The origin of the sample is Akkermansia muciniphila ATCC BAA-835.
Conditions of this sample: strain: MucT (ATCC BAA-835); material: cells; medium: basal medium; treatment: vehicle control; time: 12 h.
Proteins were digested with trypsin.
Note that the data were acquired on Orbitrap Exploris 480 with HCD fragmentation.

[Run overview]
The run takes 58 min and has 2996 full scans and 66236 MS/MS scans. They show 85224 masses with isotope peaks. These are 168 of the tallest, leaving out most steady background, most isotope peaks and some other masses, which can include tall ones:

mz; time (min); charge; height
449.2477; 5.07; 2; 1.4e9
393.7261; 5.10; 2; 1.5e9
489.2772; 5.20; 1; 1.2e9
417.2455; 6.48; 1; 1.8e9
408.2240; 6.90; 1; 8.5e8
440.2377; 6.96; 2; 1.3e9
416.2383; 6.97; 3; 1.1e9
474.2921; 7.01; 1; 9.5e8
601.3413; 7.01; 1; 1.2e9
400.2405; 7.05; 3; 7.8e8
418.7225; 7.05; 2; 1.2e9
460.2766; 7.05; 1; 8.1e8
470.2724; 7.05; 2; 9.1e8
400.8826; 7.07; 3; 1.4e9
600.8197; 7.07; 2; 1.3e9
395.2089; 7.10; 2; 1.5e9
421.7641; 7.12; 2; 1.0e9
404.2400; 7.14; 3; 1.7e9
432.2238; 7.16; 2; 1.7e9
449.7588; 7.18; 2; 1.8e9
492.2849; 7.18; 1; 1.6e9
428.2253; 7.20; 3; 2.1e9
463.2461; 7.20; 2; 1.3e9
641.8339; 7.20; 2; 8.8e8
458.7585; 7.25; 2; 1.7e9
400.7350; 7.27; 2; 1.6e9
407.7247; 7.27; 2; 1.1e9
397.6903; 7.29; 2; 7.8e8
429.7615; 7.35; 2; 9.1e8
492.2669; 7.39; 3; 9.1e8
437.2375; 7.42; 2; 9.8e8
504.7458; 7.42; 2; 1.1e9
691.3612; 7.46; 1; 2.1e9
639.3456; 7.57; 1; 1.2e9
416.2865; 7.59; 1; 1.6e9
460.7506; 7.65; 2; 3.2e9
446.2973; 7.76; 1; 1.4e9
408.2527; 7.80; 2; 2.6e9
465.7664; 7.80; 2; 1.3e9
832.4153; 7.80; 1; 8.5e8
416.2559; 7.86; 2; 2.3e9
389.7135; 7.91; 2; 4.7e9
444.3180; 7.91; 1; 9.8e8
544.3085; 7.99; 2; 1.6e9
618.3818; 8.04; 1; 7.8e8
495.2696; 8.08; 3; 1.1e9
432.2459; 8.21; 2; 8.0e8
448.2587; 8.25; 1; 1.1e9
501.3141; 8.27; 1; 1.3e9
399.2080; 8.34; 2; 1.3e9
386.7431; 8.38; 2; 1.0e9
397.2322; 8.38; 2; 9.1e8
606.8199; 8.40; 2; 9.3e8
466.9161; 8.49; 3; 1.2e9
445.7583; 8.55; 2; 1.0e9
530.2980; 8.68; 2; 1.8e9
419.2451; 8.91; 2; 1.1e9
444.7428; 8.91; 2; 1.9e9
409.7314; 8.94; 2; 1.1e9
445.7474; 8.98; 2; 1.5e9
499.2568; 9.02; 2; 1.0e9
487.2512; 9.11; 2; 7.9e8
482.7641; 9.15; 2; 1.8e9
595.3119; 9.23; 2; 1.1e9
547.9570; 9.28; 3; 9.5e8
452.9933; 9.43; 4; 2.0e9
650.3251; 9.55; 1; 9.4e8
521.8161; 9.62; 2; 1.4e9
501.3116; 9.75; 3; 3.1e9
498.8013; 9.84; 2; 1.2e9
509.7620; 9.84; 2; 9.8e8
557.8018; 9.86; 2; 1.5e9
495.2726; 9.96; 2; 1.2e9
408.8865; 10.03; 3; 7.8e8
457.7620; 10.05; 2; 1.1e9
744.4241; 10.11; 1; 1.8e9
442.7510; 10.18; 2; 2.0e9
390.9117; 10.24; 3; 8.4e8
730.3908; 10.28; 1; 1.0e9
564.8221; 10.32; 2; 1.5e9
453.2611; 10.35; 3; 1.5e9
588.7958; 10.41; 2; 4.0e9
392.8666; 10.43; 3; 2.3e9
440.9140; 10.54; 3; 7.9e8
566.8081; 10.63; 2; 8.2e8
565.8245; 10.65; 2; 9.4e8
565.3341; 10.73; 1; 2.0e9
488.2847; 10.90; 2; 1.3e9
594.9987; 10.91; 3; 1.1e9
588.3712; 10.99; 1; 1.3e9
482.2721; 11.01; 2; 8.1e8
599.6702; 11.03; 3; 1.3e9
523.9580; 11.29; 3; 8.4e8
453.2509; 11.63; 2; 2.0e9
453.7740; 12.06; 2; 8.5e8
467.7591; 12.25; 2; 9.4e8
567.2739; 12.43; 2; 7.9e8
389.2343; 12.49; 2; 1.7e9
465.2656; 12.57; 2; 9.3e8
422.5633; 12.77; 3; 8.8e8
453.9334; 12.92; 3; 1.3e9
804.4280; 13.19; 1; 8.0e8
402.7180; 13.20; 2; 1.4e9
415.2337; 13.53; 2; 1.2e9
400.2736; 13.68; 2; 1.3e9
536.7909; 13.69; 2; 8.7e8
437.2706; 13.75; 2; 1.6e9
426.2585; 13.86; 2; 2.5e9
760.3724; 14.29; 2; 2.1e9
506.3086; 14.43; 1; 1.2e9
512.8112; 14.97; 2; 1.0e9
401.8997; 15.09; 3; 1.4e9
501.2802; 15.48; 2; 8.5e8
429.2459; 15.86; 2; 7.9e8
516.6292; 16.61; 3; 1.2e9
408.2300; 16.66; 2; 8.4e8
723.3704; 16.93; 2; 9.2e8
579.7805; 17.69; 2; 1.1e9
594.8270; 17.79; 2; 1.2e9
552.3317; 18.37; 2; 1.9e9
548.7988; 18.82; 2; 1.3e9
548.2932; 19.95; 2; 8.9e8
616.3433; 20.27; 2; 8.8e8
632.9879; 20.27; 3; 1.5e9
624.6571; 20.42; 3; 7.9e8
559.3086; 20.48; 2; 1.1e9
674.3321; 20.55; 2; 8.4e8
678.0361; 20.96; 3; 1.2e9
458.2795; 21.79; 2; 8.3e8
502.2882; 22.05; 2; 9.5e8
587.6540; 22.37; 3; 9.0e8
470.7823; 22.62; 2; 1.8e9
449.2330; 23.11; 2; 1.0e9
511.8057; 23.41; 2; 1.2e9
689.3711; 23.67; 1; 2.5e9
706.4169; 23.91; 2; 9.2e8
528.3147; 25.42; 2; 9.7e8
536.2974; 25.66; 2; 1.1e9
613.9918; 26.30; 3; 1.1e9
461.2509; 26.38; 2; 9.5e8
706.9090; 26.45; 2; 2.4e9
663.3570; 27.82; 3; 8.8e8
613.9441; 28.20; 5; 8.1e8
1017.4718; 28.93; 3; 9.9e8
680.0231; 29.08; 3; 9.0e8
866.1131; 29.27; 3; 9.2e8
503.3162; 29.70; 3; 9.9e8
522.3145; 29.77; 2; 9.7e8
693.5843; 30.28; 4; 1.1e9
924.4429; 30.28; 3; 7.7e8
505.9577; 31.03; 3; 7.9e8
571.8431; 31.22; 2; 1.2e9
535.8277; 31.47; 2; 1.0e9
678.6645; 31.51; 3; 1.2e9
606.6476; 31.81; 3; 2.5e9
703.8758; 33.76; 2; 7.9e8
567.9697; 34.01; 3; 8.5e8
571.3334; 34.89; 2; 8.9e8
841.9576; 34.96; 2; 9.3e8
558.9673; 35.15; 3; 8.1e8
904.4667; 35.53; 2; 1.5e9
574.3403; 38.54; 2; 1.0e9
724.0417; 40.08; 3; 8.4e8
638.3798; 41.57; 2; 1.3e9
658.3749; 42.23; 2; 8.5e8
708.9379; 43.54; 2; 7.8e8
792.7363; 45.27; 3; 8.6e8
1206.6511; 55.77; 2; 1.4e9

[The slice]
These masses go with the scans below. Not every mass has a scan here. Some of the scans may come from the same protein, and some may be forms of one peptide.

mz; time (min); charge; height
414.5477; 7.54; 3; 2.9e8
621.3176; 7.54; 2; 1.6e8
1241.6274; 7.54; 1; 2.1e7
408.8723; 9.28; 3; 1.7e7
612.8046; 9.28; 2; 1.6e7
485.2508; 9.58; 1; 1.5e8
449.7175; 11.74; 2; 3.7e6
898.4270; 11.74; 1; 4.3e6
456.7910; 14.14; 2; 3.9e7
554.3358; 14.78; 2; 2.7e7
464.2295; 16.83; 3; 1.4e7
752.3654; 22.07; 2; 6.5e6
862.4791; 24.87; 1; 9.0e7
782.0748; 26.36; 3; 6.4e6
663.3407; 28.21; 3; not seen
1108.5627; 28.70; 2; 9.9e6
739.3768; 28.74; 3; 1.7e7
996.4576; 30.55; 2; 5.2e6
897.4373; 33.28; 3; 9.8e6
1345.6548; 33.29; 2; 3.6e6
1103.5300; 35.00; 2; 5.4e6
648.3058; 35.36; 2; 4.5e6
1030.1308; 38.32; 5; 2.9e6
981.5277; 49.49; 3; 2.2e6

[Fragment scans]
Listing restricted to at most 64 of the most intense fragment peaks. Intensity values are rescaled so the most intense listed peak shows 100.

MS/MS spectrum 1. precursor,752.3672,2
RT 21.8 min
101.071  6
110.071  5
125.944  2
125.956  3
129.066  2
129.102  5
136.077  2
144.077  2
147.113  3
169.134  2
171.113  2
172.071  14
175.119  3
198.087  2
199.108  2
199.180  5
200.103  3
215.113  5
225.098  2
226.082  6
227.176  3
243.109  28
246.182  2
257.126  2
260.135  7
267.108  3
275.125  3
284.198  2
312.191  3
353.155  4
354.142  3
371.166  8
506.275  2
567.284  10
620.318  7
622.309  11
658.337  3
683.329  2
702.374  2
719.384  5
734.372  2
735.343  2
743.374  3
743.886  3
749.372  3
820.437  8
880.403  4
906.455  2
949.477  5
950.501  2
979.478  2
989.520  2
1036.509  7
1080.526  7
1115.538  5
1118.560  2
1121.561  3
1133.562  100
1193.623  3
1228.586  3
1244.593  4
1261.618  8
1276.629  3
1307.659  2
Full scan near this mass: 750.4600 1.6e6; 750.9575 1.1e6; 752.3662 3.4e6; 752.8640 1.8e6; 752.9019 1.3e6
Fragment annotation: 175.119 = y1 +R, 506.275 = y4 +SMI, 620.318 = y5 +N, 719.384 = y6 +V, 820.437 = y7 +T, 949.477 = y8 +E, 1036.509 = y9 +S, 1133.562 = y10 +P, 567.284 = y10 2+, 1261.618 = y11 +Q, 172.071 = b2 +NG, 243.109 = b3 +A, 371.166 = b4 +Q, 1244.593 = y11-NH3, 622.309 = y11-H2O 2+, 225.098 = b3-H2O, 226.082 = b3-NH3, 353.155 = b4-H2O, 354.142 = b4-NH3, 144.077 = a2, 215.113 = a3, 129.066 = internal GA, 200.103 = internal AQ, 257.126 = internal GAQ, 101.071 = immonium Q
Shortlist: {"NGAQPSETVNSMIR": 0.99}
From: Small ribosomal subunit protein bS16 (rpsP, B2UMG5)

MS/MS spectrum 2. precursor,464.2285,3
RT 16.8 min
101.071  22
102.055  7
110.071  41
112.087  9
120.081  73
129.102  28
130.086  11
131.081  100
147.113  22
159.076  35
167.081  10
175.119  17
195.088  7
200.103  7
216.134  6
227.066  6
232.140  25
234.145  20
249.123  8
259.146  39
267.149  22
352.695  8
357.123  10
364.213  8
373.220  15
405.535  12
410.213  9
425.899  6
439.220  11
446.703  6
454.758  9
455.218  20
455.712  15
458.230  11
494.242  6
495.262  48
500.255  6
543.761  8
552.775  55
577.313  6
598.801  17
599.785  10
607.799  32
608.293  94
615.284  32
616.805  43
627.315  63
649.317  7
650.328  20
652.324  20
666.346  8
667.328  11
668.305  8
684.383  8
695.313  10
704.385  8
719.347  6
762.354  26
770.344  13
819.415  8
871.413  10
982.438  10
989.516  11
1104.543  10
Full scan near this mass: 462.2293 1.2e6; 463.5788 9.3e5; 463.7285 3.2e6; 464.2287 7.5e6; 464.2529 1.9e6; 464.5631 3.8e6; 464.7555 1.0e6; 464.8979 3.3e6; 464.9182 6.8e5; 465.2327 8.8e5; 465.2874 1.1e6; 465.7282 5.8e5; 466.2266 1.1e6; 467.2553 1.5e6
Fragment annotation: 147.113 = y1 +K, 234.145 = y2 +S, 704.385 = y5 +RWQ, 352.695 = y5 2+, 819.415 = y6 +D, 410.213 = y6 2+, 989.516 = y8 +GL, 495.262 = y8 2+, 1104.543 = y9 +D, 552.775 = y9 2+, 616.805 = y10 2+ +Q, 652.324 = y11 2+ +A, 159.076 = b2 +SA, 129.102 = y1-H2O, 130.086 = y1-NH3, 216.134 = y2-H2O, 607.799 = y10-H2O 2+, 608.293 = y10-NH3 2+, 131.081 = a2, 458.230 = parent-H2O 3+, 200.103 = internal AQ, 101.071 = immonium Q, 112.087 = immonium R-NH3
Shortlist: {"SAQDGLDRWQSK": 0.99}
From: Glycosyl transferase family 51 (Amuc_1241, B2URI1)

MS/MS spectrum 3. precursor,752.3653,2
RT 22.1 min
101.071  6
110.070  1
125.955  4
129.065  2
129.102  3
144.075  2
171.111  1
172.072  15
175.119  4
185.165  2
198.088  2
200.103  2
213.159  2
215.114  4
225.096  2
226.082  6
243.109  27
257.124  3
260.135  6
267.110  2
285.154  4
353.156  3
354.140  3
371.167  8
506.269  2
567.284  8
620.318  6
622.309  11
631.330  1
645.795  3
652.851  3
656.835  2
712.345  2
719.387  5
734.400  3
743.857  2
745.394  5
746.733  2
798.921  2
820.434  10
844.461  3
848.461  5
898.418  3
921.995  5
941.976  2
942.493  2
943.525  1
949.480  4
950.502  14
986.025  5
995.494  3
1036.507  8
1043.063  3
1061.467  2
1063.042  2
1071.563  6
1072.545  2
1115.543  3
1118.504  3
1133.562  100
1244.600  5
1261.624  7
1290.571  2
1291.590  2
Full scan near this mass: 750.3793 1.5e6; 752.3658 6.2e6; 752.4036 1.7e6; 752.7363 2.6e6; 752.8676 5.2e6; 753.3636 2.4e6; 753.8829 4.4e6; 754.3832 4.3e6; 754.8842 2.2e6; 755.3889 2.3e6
Same precursor as scan 1 and at about the same time. Recurring here: that scan's y5, y6, y7, y8, y9, y10, y10 2+ and y11.
Fragment annotation: 175.119 = y1 +R, 620.318 = y5, 719.387 = y6 +V, 820.434 = y7 +T, 949.480 = y8 +E, 1036.507 = y9 +S, 1133.562 = y10 +P, 567.284 = y10 2+, 1261.624 = y11 +Q, 172.072 = b2 +NG, 243.109 = b3 +A, 371.167 = b4 +Q, 1115.543 = y10-H2O, 1244.600 = y11-NH3, 622.309 = y11-H2O 2+, 225.096 = b3-H2O, 226.082 = b3-NH3, 353.156 = b4-H2O, 354.140 = b4-NH3, 144.075 = a2, 215.114 = a3, 743.857 = parent-NH3 2+, 129.065 = internal GA, 200.103 = internal AQ, 257.124 = internal GAQ, 101.071 = immonium Q
Shortlist: {"NGAQPSETVNSMIR": 0.99}
From: Small ribosomal subunit protein bS16 (rpsP, B2UMG5)

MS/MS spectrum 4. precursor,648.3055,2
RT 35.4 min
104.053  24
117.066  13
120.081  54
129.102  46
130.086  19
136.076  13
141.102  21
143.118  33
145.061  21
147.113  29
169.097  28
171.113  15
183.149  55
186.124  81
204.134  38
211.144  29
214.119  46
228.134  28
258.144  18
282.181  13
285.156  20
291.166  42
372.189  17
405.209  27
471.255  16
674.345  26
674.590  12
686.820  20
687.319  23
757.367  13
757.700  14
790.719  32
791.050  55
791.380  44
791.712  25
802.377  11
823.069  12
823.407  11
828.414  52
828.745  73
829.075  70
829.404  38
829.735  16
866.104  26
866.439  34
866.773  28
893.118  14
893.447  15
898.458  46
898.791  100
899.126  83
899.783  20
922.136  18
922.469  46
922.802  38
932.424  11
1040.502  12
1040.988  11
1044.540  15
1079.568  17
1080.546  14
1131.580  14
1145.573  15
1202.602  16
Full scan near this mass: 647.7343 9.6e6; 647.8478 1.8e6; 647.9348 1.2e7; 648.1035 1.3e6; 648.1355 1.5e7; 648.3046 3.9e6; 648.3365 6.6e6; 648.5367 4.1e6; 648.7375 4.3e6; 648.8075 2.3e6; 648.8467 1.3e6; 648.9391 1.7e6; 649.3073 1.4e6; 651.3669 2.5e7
Fragment annotation: nothing assigned
Shortlist: none found
Seems to contain ions of: SGLNVAPIITHRLPYTEFREGFEAMNSGK (5+, m/z 647.73): 145.061 = b2, 147.113 = y1, 204.134 = y2, 258.144 = b3, 291.166 = y3, 372.189 = b4, 405.209 = y4, 471.255 = b5

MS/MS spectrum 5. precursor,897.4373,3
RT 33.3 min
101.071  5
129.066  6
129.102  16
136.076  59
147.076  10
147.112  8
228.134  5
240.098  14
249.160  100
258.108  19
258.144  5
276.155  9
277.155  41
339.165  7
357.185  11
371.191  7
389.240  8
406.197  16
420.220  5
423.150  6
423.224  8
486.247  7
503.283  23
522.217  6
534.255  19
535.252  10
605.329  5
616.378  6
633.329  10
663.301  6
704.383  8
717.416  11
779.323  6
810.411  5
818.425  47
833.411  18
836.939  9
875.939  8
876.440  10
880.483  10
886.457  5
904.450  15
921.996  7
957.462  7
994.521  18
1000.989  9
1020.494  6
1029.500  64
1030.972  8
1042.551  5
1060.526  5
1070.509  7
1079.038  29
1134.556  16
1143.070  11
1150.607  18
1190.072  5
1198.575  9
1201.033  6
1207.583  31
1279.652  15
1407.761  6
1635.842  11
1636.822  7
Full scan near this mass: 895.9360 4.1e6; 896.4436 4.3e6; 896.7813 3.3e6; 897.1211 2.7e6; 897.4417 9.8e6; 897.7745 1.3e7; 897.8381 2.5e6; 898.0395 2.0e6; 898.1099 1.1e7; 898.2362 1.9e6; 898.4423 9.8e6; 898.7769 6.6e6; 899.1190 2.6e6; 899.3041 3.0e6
Fragment annotation: 147.112 = y1 +K, 276.155 = y2 +E, 389.240 = y3 +L, 503.283 = y4 +N, 717.416 = y6 +TI, 880.483 = y7 +Y, 994.521 = y8 +N, 1150.607 = y10 +GV, 1279.652 = y11 +E, 1407.761 = y12 +K, 704.383 = y12 2+, 1635.842 = y14 +PM, 818.425 = y14 2+, 875.939 = y15 2+ +D, 957.462 = y16 2+ +Y, 1000.989 = y17 2+ +S, 1029.500 = y18 2+ +G, 1079.038 = y19 2+ +V, 1143.070 = y20 2+ +Q, 1207.583 = y21 2+ +E, 277.155 = b2 +YI, 406.197 = b3 +E, 534.255 = b4 +Q, 633.329 = b5 +V, 129.102 = y1-H2O, 258.144 = y2-H2O, 1020.494 = y18-H2O 2+, 1070.509 = y19-NH3 2+, 1134.556 = y20-NH3 2+, 1198.575 = y21-H2O 2+, 249.160 = a2, 605.329 = a5, 228.134 = internal QV, 240.098 = internal EQ-H2O, 258.108 = internal EQ, 371.191 = internal IEQ, 423.150 = internal GSYD, 101.071 = immonium Q, 136.076 = immonium Y, 876.440 = y15 2+ M+1
Shortlist: {"YIEQVGSYDPMKEGVNYTINLEK": 0.99}
From: Small ribosomal subunit protein bS16 (rpsP, B2UMG5)

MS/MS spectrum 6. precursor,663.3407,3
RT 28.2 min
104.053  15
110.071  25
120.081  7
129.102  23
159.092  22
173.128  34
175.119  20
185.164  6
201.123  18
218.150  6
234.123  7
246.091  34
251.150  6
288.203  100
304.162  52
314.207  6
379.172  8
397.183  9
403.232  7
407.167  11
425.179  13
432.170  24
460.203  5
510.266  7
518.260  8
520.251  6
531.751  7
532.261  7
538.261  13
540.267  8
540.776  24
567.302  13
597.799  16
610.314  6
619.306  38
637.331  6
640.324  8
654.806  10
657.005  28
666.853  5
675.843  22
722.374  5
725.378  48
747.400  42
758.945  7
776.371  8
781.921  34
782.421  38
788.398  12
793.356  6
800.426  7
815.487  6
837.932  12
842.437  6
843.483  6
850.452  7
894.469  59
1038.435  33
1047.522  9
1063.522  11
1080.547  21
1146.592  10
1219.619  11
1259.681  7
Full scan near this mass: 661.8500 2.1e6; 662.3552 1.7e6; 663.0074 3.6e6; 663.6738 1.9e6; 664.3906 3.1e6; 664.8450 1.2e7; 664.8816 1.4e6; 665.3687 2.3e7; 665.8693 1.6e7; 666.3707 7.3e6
Fragment annotation: 175.119 = y1 +R, 304.162 = y2 +E, 540.267 = y8 2+, 640.324 = y10 2+ +SL, 675.843 = y11 2+ +A, 725.378 = y12 2+ +V, 781.921 = y13 2+ +L, 850.452 = y14 2+ +H, 567.302 = y14 3+, 425.179 = b4, 538.261 = b5 +L, 637.331 = b6 +V, 531.751 = y8-NH3 2+, 407.167 = b4-H2O, 520.251 = b5-H2O, 397.183 = a4, 510.266 = a5, 657.005 = parent-H2O 3+, 776.371 = internal PPFRYD, 110.071 = immonium H, 120.081 = immonium F, 782.421 = y13 2+ M+1
Shortlist: {"ESAHLVASLPPFRYDER via the M+1 peak": 0.99}
From: Glycosyl transferase family 51 (Amuc_1241, B2URI1)

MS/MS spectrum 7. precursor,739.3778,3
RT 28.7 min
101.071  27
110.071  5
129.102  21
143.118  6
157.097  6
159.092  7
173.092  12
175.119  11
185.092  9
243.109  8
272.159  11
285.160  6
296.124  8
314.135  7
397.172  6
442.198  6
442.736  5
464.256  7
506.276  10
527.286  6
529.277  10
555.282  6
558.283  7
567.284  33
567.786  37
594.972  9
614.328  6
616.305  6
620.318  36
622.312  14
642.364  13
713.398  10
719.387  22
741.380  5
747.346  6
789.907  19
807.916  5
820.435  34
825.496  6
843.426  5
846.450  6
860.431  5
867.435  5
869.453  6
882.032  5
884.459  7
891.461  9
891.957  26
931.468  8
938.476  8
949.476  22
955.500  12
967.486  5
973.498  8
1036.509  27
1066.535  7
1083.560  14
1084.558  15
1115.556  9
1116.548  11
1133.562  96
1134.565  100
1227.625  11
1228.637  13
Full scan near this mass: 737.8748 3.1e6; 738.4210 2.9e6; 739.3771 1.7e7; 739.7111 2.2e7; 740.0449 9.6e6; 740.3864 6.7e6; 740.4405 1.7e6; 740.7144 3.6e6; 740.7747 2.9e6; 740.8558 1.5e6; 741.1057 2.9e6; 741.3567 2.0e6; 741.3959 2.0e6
Relative to scan 1, the neutral mass is about 712.39 Da heavier. The peaks in common include scan 1's y4, y5, y6, y7, y8, y9, y10 and y10 2+. Moved by the same mass: that scan's b2 to 884.459 (b8 here), b3 to 955.500 (b9 here), b4 to 1083.560 (b10 here).
Fragment annotation: 175.119 = y1 +R, 506.276 = y4 +SMI, 620.318 = y5 +N, 719.387 = y6 +V, 820.435 = y7 +T, 949.476 = y8 +E, 1036.509 = y9 +S, 1133.562 = y10 +P, 567.284 = y10 2+, 529.277 = b4, 642.364 = b5 +L, 713.398 = b6 +A, 884.459 = b8 +NG, 442.736 = b8 2+, 955.500 = b9 +A, 1083.560 = b10 +Q, 931.468 = y8-H2O, 1115.556 = y10-H2O, 558.283 = y10-H2O 2+, 622.312 = y11-H2O 2+, 867.435 = b8-NH3, 938.476 = b9-NH3, 1066.535 = b10-NH3, 789.907 = b15-H2O 2+, 157.097 = internal PS-CO, 185.092 = internal PS, 243.109 = internal ANG, 296.124 = internal PSE-H2O, 314.135 = internal PSE, 101.071 = immonium Q, 159.092 = immonium W, 567.786 = y10 2+ M+1, 1084.558 = b10 M+1, 1134.565 = y10 M+1
Shortlist: {"VDKWLANGAQPSETVNSMIR": 0.99}
From: Small ribosomal subunit protein bS16 (rpsP, B2UMG5)

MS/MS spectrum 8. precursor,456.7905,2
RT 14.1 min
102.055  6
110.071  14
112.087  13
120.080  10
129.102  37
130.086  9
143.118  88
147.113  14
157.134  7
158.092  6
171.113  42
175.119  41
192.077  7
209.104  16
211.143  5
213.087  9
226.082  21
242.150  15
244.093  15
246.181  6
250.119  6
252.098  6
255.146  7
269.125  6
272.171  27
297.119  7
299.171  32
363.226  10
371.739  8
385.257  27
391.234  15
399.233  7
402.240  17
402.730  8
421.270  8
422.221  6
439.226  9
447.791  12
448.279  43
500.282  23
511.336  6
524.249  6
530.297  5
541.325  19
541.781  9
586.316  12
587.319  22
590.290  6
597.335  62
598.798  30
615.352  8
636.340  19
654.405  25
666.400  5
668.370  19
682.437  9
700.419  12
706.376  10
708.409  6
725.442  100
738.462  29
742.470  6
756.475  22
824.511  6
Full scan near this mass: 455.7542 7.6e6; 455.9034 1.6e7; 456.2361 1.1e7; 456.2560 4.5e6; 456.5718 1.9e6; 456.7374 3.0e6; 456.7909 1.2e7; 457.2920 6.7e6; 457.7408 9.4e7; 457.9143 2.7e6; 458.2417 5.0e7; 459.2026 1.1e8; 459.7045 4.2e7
Fragment annotation: 175.119 = y1 +R, 402.240 = y3 +LN, 742.470 = y6 +AIR, 371.739 = y6 2+, 421.270 = y7 2+ +V, 171.113 = b2 +AV, 242.150 = b3 +A, 511.336 = b5 +IR, 738.462 = b7 +LN, 158.092 = y1-NH3, 541.325 = y4-NH3, 654.405 = y5-NH3, 725.442 = y6-NH3, 363.226 = y6-NH3 2+, 824.511 = y7-NH3, 143.118 = a2, 447.791 = parent-H2O 2+, 448.279 = parent-NH3 2+, 112.087 = immonium R-NH3
Shortlist: {"AVAIRLNR": 0.99}
From: Small ribosomal subunit protein bS16 (rpsP, B2UMG5)

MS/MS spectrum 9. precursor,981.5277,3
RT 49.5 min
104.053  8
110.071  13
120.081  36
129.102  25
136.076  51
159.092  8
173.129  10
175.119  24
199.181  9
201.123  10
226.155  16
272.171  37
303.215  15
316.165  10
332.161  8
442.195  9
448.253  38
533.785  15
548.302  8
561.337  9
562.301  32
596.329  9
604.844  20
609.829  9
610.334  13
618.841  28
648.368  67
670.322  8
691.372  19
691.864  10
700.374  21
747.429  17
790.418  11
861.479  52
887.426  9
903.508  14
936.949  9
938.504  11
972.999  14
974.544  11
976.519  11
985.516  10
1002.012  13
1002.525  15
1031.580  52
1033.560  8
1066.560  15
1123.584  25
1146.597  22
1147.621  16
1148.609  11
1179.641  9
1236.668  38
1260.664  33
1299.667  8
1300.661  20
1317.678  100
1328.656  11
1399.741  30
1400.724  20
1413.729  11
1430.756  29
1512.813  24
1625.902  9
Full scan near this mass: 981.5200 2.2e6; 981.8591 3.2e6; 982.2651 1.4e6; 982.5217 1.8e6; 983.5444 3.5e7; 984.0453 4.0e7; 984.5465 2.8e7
Fragment annotation: 175.119 = y1 +R, 448.253 = y4 +SSV, 561.337 = y5 +I, 648.368 = y6 +S, 747.429 = y7 +V, 861.479 = y8 +N, 1031.580 = y10 +GL, 1146.597 = y11 +D, 1260.664 = y12 +N, 1317.678 = y13 +G, 1430.756 = y14 +I, 938.504 = b9, 1123.584 = b11 +NA, 562.301 = b11 2+, 1236.668 = b12 +L, 618.841 = b12 2+, 1399.741 = b13 +Y, 700.374 = b13 2+, 1512.813 = b14 +L, 1625.902 = b15 +I, 272.171 = y5-H2O 2+, 1299.667 = y13-H2O, 1300.661 = y13-NH3, 1413.729 = y14-NH3, 1147.621 = y22-H2O 2+, 316.165 = b3-H2O, 609.829 = b12-H2O 2+, 610.334 = b12-NH3 2+, 691.372 = b13-H2O 2+, 691.864 = b13-NH3 2+, 173.129 = internal LS-CO, 201.123 = internal LS, 110.071 = immonium H, 120.081 = immonium F, 136.076 = immonium Y
Shortlist: {"FSVPLSHAVNALYLIGNDGLNVSISSVR": 0.99}
From: Glycosyl transferase family 51 (Amuc_1241, B2URI1)

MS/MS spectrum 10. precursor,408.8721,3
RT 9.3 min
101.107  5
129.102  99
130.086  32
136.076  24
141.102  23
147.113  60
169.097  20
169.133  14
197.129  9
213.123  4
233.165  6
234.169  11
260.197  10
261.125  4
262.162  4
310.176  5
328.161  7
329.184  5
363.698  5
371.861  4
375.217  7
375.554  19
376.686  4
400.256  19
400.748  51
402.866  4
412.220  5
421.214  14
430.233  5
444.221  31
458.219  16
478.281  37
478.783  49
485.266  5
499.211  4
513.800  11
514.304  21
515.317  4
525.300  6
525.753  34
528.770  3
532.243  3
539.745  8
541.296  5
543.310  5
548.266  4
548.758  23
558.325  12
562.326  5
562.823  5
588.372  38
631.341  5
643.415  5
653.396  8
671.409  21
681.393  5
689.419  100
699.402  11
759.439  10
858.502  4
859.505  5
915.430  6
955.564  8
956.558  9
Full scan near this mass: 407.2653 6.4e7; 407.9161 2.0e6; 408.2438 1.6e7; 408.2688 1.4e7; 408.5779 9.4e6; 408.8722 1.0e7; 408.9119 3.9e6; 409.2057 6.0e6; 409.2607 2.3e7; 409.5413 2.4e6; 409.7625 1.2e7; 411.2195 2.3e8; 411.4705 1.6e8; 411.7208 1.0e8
Fragment annotation: 147.113 = y1 +K, 310.176 = y2 +Y, 363.698 = y5 2+ +RPY, 421.214 = y6 2+ +D, 485.266 = y7 2+ +K, 528.770 = y8 2+ +S, 371.861 = y9 3+ +G, 499.211 = b5, 328.161 = b6 2+ +R, 376.686 = b7 2+ +P, 915.430 = b8 +Y, 458.219 = b8 2+, 539.745 = b9 2+ +Y, 129.102 = y1-H2O, 130.086 = y1-NH3, 402.866 = parent-H2O 3+, 101.107 = immonium K, 136.076 = immonium Y
Shortlist: {"[Gln->pyro-Glu]-QGSKDRPYYK": 0.99}
From: Small ribosomal subunit protein bS16 (rpsP, B2UMG5)
Probable second peptide in the scan: KTGTGLLK (2+, m/z 409.26): 260.197 = y2, 558.325 = b6, 588.372 = y6, 671.409 = b7, 689.419 = y7

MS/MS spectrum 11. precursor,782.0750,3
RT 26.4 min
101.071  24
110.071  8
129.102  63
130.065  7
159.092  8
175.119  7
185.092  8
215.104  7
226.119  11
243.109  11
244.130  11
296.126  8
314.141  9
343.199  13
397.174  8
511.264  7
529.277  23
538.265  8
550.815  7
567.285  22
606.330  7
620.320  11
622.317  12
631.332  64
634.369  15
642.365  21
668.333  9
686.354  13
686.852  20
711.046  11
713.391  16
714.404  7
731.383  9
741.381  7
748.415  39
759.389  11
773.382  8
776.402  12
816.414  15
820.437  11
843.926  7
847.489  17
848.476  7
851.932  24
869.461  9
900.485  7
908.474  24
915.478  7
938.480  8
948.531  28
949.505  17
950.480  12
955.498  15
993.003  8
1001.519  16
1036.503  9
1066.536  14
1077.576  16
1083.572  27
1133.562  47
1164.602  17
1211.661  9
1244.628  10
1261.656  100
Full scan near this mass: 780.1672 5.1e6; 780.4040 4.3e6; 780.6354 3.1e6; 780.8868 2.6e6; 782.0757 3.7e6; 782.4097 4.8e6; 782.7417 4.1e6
Compared with scan 7, the neutral mass is about 128.09 Da heavier. Shared peaks include that scan's b4, b5, b6, b9 and b10. Moved by the same mass: scan 7's y4 to 634.369 (y5 here), y5 to 748.415 (y6 here), y6 to 847.489 (y7 here), y7 to 948.531 (y8 here), y8 to 1077.576 (y9 here).
Fragment annotation: 634.369 = y5, 748.415 = y6 +N, 847.489 = y7 +V, 948.531 = y8 +T, 1077.576 = y9 +E, 1164.602 = y10 +S, 1261.656 = y11 +P, 631.332 = y11 2+, 759.389 = y14 2+ +GAQ, 816.414 = y15 2+ +N, 851.932 = y16 2+ +A, 908.474 = y17 2+ +L, 1001.519 = y18 2+ +W, 215.104 = b2 +VD, 343.199 = b3 +K, 529.277 = b4 +W, 642.365 = b5 +L, 713.391 = b6 +A, 955.498 = b9 +NGA, 1083.572 = b10 +Q, 129.102 = y1-H2O, 731.383 = y6-NH3, 1244.628 = y11-NH3, 622.317 = y11-H2O 2+, 686.354 = y12-H2O 2+, 686.852 = y12-NH3 2+, 993.003 = y18-NH3 2+, 511.264 = b4-H2O, 938.480 = b9-NH3, 1066.536 = b10-NH3, 776.402 = parent-NH3 3+, 185.092 = internal PS, 226.119 = internal QP, 243.109 = internal ANG, 244.130 = internal DK, 101.071 = immonium Q, 159.092 = immonium W
Shortlist: {"VDKWLANGAQPSETVNSMIRK": 0.99}
From: Small ribosomal subunit protein bS16 (rpsP, B2UMG5)

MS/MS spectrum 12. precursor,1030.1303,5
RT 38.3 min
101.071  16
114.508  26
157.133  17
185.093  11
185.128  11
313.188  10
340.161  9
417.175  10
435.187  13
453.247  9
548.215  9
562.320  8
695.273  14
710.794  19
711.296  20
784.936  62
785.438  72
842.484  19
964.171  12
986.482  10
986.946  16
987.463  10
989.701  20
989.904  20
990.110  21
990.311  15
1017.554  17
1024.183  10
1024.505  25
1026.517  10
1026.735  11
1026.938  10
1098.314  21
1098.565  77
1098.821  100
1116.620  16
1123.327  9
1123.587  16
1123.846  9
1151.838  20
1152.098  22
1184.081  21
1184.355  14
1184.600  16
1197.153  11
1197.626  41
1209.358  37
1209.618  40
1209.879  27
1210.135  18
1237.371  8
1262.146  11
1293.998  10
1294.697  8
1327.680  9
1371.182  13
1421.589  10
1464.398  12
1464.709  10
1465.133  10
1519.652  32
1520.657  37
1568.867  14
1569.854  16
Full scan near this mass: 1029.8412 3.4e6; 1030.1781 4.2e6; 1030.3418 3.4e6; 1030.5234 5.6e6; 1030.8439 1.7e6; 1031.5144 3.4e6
Fragment annotation: nothing assigned
Shortlist: no peptide assigned

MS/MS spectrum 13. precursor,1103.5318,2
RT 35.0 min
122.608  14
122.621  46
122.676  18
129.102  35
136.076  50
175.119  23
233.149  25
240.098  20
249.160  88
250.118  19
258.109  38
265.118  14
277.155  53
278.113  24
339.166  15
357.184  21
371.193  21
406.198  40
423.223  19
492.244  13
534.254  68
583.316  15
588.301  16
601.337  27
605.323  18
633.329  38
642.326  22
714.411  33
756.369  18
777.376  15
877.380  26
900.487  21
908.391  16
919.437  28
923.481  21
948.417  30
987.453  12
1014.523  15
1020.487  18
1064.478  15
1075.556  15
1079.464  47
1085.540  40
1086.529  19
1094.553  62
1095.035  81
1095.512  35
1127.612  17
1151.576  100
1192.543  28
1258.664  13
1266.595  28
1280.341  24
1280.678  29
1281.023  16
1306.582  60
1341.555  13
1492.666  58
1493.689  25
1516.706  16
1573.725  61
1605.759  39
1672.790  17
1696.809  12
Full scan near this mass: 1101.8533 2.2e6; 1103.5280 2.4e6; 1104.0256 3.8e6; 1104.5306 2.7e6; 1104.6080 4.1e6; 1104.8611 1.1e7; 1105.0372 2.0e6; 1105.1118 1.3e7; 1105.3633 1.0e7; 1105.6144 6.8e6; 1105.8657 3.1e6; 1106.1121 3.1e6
Against scan 5, the neutral mass is about 484.24 Da lighter. Recurring here: that scan's b2, b3, b4 and b5. Shifted by that mass: that scan's y14 to 1151.576 (y10 here).
Fragment annotation: 233.149 = y2 +TI, 923.481 = y8, 1151.576 = y10 +PM, 1266.595 = y11 +D, 1516.706 = y13 +SY, 1573.725 = y14 +G, 1672.790 = y15 +V, 277.155 = b2 +YI, 406.198 = b3 +E, 534.254 = b4 +Q, 633.329 = b5 +V, 777.376 = b7 +GS, 1696.809 = b15, 987.453 = b17 2+ +NY, 492.244 = y4-H2O, 249.160 = a2, 371.193 = internal IEQ, 642.326 = internal PMKEGV, 136.076 = immonium Y
Shortlist: {"YIEQVGSYDPMKEGVNYTI": 0.90}
From: Small ribosomal subunit protein bS16 (rpsP, B2UMG5)

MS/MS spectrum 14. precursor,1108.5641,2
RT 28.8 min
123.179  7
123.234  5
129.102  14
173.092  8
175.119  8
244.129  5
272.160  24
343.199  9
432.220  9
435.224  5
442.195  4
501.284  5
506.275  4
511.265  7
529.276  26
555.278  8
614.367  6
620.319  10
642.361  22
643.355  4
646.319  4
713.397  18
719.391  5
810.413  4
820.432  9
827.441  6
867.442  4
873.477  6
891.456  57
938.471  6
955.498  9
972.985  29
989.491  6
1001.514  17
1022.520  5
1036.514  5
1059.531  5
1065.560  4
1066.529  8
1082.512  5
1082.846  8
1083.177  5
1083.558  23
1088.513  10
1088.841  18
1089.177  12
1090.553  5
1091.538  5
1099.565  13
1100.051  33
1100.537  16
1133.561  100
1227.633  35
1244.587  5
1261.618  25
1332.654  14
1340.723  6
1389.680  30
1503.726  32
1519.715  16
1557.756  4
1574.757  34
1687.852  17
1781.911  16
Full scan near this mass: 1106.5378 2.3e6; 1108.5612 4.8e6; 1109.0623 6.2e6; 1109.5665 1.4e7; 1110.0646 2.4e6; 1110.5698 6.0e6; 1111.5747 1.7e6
Same neutral mass as scan 7, at another charge and at about the same time. Recurring here: that scan's b10, y1, y4, y5, y6, y7, y9 and y10.
Fragment annotation: 175.119 = y1 +R, 506.275 = y4 +SMI, 620.319 = y5 +N, 719.391 = y6 +V, 820.432 = y7 +T, 1036.514 = y9 +SE, 1133.561 = y10 +P, 1261.618 = y11 +Q, 1332.654 = y12 +A, 1389.680 = y13 +G, 1503.726 = y14 +N, 1574.757 = y15 +A, 1687.852 = y16 +L, 1001.514 = y18 2+ +KW, 343.199 = b3 +VDK, 529.276 = b4 +W, 642.361 = b5 +L, 713.397 = b6 +A, 827.441 = b7 +N, 955.498 = b9 +GA, 1083.558 = b10 +Q, 1244.587 = y11-NH3, 511.265 = b4-H2O, 810.413 = b7-NH3, 867.442 = b8-NH3, 938.471 = b9-NH3, 1066.529 = b10-NH3, 501.284 = a4, 614.367 = a5, 1099.565 = parent-H2O 2+, 1100.051 = parent-NH3 2+, 244.129 = internal DK, 442.195 = internal QPSE
Shortlist: {"VDKWLANGAQPSETVNSMIR": 0.99}
From: Small ribosomal subunit protein bS16 (rpsP, B2UMG5)

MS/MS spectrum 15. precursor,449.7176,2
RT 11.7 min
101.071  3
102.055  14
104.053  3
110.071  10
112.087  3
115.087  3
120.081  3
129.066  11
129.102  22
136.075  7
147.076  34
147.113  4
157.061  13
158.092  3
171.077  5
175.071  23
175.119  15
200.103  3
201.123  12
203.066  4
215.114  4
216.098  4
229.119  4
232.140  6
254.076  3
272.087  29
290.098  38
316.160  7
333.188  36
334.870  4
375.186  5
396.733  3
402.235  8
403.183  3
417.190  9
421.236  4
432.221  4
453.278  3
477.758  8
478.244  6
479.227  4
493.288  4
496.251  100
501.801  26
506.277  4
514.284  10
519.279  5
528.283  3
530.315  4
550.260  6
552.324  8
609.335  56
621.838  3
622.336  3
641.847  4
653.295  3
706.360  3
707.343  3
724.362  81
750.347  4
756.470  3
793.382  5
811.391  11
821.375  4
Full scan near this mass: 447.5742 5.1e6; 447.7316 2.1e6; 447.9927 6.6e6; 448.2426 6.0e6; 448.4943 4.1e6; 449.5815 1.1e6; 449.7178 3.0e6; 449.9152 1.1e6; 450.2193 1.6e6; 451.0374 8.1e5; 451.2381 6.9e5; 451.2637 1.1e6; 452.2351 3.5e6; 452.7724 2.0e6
Fragment annotation: 175.119 = y1 +R, 232.140 = y2 +G, 333.188 = y3 +T, 496.251 = y4 +Y, 609.335 = y5 +L, 724.362 = y6 +D, 811.391 = y7 +S, 175.071 = b2 +SS, 290.098 = b3 +D, 403.183 = b4 +L, 158.092 = y1-NH3, 215.114 = y2-NH3, 316.160 = y3-NH3, 478.244 = y4-H2O, 479.227 = y4-NH3, 793.382 = y7-H2O, 157.061 = b2-H2O, 272.087 = b3-H2O, 147.076 = a2, 375.186 = a4, 201.123 = internal DL-CO, 203.066 = internal SD, 229.119 = internal DL, 112.087 = immonium R-NH3, 136.075 = immonium Y
Shortlist: {"SSDLYTGR": 0.99}
From: Glycosyl transferase family 51 (Amuc_1241, B2URI1)

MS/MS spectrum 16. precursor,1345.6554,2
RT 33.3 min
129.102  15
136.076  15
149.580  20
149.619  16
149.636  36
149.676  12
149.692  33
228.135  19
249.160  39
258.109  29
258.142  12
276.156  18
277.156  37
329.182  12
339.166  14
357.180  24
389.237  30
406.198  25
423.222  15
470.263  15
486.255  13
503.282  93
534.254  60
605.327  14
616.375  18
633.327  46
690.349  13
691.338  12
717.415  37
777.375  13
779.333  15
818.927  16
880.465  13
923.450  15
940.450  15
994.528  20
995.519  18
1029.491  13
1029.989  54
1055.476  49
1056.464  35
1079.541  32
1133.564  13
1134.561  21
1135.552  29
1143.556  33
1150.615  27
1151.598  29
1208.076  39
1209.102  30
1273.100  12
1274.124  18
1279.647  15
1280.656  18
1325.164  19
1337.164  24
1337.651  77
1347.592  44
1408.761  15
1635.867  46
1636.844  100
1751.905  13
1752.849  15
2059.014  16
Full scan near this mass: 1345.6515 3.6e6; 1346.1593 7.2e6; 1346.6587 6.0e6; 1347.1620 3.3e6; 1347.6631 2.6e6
The same neutral mass as scan 5, in a different charge state and at about the same time. Shared peaks include that scan's y4, y6, y7, y8, y10, y11, y14 and y18 2+.
Fragment annotation: 276.156 = y2 +EK, 389.237 = y3 +L, 503.282 = y4 +N, 616.375 = y5 +I, 717.415 = y6 +T, 880.465 = y7 +Y, 994.528 = y8 +N, 1150.615 = y10 +GV, 1279.647 = y11 +E, 1635.867 = y14 +PMK, 1029.491 = y18 2+, 277.156 = b2 +YI, 406.198 = b3 +E, 534.254 = b4 +Q, 633.327 = b5 +V, 690.349 = b6 +G, 777.375 = b7 +S, 940.450 = b8 +Y, 1055.476 = b9 +D, 1208.076 = b21 2+, 129.102 = y1-H2O, 258.142 = y2-H2O, 486.255 = y4-NH3, 1133.564 = y10-NH3, 1134.561 = y20-NH3 2+, 249.160 = a2, 605.327 = a5, 1337.164 = parent-NH3 2+, 228.135 = internal QV, 258.109 = internal EQ, 329.182 = internal TIN, 339.166 = internal EQV-H2O, 357.180 = internal EQV, 470.263 = internal IEQV, 136.076 = immonium Y, 1280.656 = y11 M+1
Shortlist: {"YIEQVGSYDPMKEGVNYTINLEK": 0.99}
From: Small ribosomal subunit protein bS16 (rpsP, B2UMG5)

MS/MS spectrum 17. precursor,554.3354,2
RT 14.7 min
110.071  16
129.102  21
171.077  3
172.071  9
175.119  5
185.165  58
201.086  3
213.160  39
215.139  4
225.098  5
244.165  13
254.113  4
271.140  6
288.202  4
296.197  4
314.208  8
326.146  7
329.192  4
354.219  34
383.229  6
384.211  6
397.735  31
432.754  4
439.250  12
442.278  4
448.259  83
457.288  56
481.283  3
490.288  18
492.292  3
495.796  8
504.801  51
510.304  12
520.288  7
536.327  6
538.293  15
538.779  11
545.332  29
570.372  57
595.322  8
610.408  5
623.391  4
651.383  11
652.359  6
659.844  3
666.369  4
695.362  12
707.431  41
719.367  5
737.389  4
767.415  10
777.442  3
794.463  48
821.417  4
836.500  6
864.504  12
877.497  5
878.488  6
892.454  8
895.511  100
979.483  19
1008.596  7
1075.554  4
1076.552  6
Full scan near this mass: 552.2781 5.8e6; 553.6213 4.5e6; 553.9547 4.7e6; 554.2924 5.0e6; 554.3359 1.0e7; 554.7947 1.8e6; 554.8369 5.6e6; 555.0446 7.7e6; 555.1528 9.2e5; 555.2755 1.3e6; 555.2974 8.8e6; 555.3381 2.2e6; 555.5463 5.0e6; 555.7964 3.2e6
Fragment annotation: 175.119 = y1 +R, 288.202 = y2 +I, 895.511 = y7, 448.259 = y7 2+, 1008.596 = y8 +L, 504.801 = y8 2+, 213.160 = b2 +VL, 877.497 = y7-H2O, 878.488 = y7-NH3, 495.796 = y8-H2O 2+, 185.165 = a2, 545.332 = parent-H2O 2+
Shortlist: {"VLPEQRPIR": 0.45}
From: Polysaccharide pyruvyl transferase domain-containing protein (CXU22_08775, A0A2N8HD51), if the peptide is right

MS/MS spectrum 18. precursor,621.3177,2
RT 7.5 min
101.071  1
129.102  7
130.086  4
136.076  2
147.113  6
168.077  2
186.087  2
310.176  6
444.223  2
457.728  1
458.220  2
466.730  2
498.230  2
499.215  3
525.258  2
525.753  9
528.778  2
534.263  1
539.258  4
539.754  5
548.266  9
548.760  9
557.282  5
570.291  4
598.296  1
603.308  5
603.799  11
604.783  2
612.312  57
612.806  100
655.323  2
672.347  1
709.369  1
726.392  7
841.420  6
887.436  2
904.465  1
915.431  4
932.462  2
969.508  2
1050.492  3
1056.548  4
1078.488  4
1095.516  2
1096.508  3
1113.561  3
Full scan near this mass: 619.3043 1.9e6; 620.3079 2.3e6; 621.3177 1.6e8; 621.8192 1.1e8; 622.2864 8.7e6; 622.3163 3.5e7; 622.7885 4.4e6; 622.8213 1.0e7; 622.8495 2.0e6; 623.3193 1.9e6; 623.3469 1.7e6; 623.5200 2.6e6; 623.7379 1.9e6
Against scan 10, this peptide measures about 17.03 Da heavier. The peaks in common include that scan's y1, y2 and y8 2+. Moved by the same mass, divided by the ion's charge: that scan's b8 to 932.462, b8 2+ to 466.730, b9 2+ to 548.266.
Fragment annotation: 147.113 = y1 +K, 310.176 = y2 +Y, 570.291 = y4 +PY, 726.392 = y5 +R, 841.420 = y6 +D, 969.508 = y7 +K, 1056.548 = y8 +S, 528.778 = y8 2+, 1113.561 = y9 +G, 557.282 = y9 2+, 186.087 = b2 +QG, 672.347 = b6, 932.462 = b8 +PY, 466.730 = b8 2+, 1095.516 = b9 +Y, 548.266 = b9 2+, 129.102 = y1-H2O, 130.086 = y1-NH3, 709.369 = y5-NH3, 168.077 = b2-H2O, 498.230 = b5-H2O, 499.215 = b5-NH3, 655.323 = b6-NH3, 915.431 = b8-NH3, 457.728 = b8-H2O 2+, 458.220 = b8-NH3 2+, 1078.488 = b9-NH3, 539.258 = b9-H2O 2+, 539.754 = b9-NH3 2+, 101.071 = a1, 904.465 = a8, 612.312 = parent-H2O 2+, 612.806 = parent-NH3 2+, 136.076 = immonium Y
Shortlist: {"QGSKDRPYYK": 0.99}
From: Small ribosomal subunit protein bS16 (rpsP, B2UMG5)

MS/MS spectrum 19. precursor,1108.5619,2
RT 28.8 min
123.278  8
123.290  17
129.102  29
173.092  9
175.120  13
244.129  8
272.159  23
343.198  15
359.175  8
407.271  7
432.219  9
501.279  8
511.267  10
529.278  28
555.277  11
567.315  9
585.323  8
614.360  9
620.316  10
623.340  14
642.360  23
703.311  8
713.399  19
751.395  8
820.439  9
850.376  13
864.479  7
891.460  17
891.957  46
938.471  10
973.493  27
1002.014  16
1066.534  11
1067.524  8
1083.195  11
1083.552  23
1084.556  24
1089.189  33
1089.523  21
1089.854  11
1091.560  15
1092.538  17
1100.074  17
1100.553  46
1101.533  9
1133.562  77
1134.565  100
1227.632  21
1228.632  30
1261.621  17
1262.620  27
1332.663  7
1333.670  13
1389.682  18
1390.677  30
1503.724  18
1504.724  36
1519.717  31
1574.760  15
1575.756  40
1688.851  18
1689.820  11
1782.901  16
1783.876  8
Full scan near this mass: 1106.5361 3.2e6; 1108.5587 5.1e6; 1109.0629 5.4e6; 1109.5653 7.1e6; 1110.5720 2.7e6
Same neutral mass as scan 7, in a different charge state and at about the same time. Recurring here: that scan's b4, b5, b6, b10, y1, y5, y7 and y10.
Fragment annotation: 175.120 = y1 +R, 620.316 = y5, 820.439 = y7 +TV, 1133.562 = y10 +PSE, 1261.621 = y11 +Q, 1332.663 = y12 +A, 1389.682 = y13 +G, 1503.724 = y14 +N, 1574.760 = y15 +A, 343.198 = b3 +VDK, 529.278 = b4 +W, 642.360 = b5 +L, 713.399 = b6 +A, 1083.552 = b10, 511.267 = b4-H2O, 938.471 = b9-NH3, 1066.534 = b10-NH3, 501.279 = a4, 1084.556 = b10 M+1, 1134.565 = y10 M+1, 1390.677 = y13 M+1
Shortlist: {"VDKWLANGAQPSETVNSMIR": 0.99}
From: Small ribosomal subunit protein bS16 (rpsP, B2UMG5)

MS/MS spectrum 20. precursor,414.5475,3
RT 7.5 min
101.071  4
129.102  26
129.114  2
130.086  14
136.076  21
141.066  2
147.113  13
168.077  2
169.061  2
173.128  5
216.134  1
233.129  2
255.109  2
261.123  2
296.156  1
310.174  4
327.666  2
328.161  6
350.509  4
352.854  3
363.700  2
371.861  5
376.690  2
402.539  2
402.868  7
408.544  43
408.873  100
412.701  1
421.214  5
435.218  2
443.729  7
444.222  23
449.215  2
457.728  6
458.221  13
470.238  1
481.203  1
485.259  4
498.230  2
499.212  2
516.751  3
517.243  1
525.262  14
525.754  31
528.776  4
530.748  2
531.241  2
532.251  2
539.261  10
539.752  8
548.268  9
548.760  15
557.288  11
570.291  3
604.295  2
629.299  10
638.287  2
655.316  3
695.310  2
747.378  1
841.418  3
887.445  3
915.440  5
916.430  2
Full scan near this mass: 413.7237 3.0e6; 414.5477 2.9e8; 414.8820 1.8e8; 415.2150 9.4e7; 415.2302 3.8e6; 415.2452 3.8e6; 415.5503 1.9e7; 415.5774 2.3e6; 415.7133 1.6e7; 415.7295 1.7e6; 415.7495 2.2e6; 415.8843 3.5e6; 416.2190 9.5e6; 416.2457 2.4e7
Same neutral mass as scan 18, at another charge and at about the same time. Recurring here: that scan's b9 2+, y1, y2, y4, y6, y8 2+ and y9 2+.
Fragment annotation: 147.113 = y1 +K, 310.174 = y2 +Y, 570.291 = y4 +PY, 363.700 = y5 2+ +R, 841.418 = y6 +D, 421.214 = y6 2+, 485.259 = y7 2+ +K, 528.776 = y8 2+ +S, 352.854 = y8 3+, 557.288 = y9 2+ +G, 371.861 = y9 3+, 548.268 = b9 2+, 129.102 = y1-H2O, 130.086 = y1-NH3, 412.701 = y6-NH3 2+, 168.077 = b2-H2O, 169.061 = b2-NH3, 255.109 = b3-H2O, 498.230 = b5-H2O, 499.212 = b5-NH3, 655.316 = b6-NH3, 327.666 = b6-H2O 2+, 328.161 = b6-NH3 2+, 376.690 = b7-NH3 2+, 457.728 = b8-H2O 2+, 458.221 = b8-NH3 2+, 539.261 = b9-H2O 2+, 539.752 = b9-NH3 2+, 101.071 = a1, 408.544 = parent-H2O 3+, 408.873 = parent-NH3 3+, 216.134 = internal SK, 233.129 = internal PY-CO, 261.123 = internal PY, 532.251 = internal DRPY, 129.114 = immonium R, 136.076 = immonium Y
Shortlist: {"QGSKDRPYYK": 0.99}
From: Small ribosomal subunit protein bS16 (rpsP, B2UMG5)

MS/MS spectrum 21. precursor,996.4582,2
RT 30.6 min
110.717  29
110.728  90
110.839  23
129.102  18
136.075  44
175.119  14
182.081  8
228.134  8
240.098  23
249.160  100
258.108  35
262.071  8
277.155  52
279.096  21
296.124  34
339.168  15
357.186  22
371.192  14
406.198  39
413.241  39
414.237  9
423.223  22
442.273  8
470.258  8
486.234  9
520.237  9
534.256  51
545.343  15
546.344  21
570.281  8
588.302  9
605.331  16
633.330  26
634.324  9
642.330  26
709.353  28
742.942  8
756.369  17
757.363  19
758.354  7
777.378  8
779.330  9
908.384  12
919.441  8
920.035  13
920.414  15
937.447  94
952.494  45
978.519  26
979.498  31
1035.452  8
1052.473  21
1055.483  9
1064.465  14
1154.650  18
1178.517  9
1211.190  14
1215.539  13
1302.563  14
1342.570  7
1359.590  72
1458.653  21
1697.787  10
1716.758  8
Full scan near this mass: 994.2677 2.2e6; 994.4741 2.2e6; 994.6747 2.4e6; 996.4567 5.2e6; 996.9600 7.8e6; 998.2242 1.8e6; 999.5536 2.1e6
Against scan 13, the neutral mass is about 214.15 Da lighter. The peaks in common include that scan's b2, b3, b4, b5 and b7. Shifted by that mass: that scan's y10 to 937.447 (y8 here), y13 to 1302.563 (y11 here), y14 to 1359.590 (y12 here), y15 to 1458.653 (y13 here).
Fragment annotation: 182.081 = y1 +Y, 296.124 = y2 +N, 709.353 = y6, 937.447 = y8 +PM, 1052.473 = y9 +D, 1215.539 = y10 +Y, 1302.563 = y11 +S, 1359.590 = y12 +G, 1458.653 = y13 +V, 277.155 = b2 +YI, 406.198 = b3 +E, 534.256 = b4 +Q, 633.330 = b5 +V, 777.378 = b7 +GS, 279.096 = y2-NH3, 919.441 = y8-H2O, 920.414 = y8-NH3, 1035.452 = y9-NH3, 1342.570 = y12-NH3, 249.160 = a2, 605.331 = a5, 228.134 = internal QV, 240.098 = internal EQ-H2O, 258.108 = internal EQ, 371.192 = internal IEQ, 414.237 = internal KEGV, 470.258 = internal IEQV, 642.330 = internal PMKEGV, 136.075 = immonium Y
Shortlist: {"YIEQVGSYDPMKEGVNY": 0.99}
From: Small ribosomal subunit protein bS16 (rpsP, B2UMG5)

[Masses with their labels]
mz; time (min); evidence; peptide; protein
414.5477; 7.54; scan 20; QGSKDRPYYK; rpsP
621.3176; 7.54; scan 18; QGSKDRPYYK; rpsP
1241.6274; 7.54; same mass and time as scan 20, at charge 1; QGSKDRPYYK; rpsP
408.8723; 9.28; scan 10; [Gln->pyro-Glu]-QGSKDRPYYK; rpsP
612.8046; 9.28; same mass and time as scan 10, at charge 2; [Gln->pyro-Glu]-QGSKDRPYYK; rpsP
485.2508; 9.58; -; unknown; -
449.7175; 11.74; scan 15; SSDLYTGR; Glycosyl transferase family 51 (B2URI1)
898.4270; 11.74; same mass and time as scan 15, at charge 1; SSDLYTGR; Glycosyl transferase family 51 (B2URI1)
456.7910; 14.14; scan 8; AVAIRLNR; rpsP
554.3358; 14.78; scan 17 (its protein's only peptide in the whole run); VLPEQRPIR (only a guess); Polysaccharide pyruvyl transferase domain-containing protein (A0A2N8HD51), if the peptide is right (rests on one peptide)
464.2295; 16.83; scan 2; SAQDGLDRWQSK; Glycosyl transferase family 51 (B2URI1)
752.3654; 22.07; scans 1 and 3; NGAQPSETVNSMIR; rpsP
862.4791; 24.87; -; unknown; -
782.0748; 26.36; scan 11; VDKWLANGAQPSETVNSMIRK; rpsP
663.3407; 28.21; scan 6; ESAHLVASLPPFRYDER via the M+1 peak; Glycosyl transferase family 51 (B2URI1)
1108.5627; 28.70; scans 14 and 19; VDKWLANGAQPSETVNSMIR; rpsP
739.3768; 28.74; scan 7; VDKWLANGAQPSETVNSMIR; rpsP
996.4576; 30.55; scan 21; YIEQVGSYDPMKEGVNY; rpsP
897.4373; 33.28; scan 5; YIEQVGSYDPMKEGVNYTINLEK; rpsP
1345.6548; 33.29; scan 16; YIEQVGSYDPMKEGVNYTINLEK; rpsP
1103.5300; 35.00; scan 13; YIEQVGSYDPMKEGVNYTI; rpsP
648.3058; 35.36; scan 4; unknown; -
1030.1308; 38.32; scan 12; unknown; -
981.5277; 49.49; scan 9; FSVPLSHAVNALYLIGNDGLNVSISSVR; Glycosyl transferase family 51 (B2URI1)

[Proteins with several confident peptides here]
- Scans 1, 3, 5, 7, 8, 10, 11, 13, 14, 16, 18, 19, 20 and 21: 8 peptides of Small ribosomal subunit protein bS16 (rpsP, B2UMG5). These scans cover residues 2-19 and 33-76 of its 80 residues.
- Scans 2, 6, 9 and 15: 4 peptides of Glycosyl transferase family 51 (Amuc_1241, B2URI1). These scans cover residues 364-375, 430-465 and 493-509 of its 597 residues.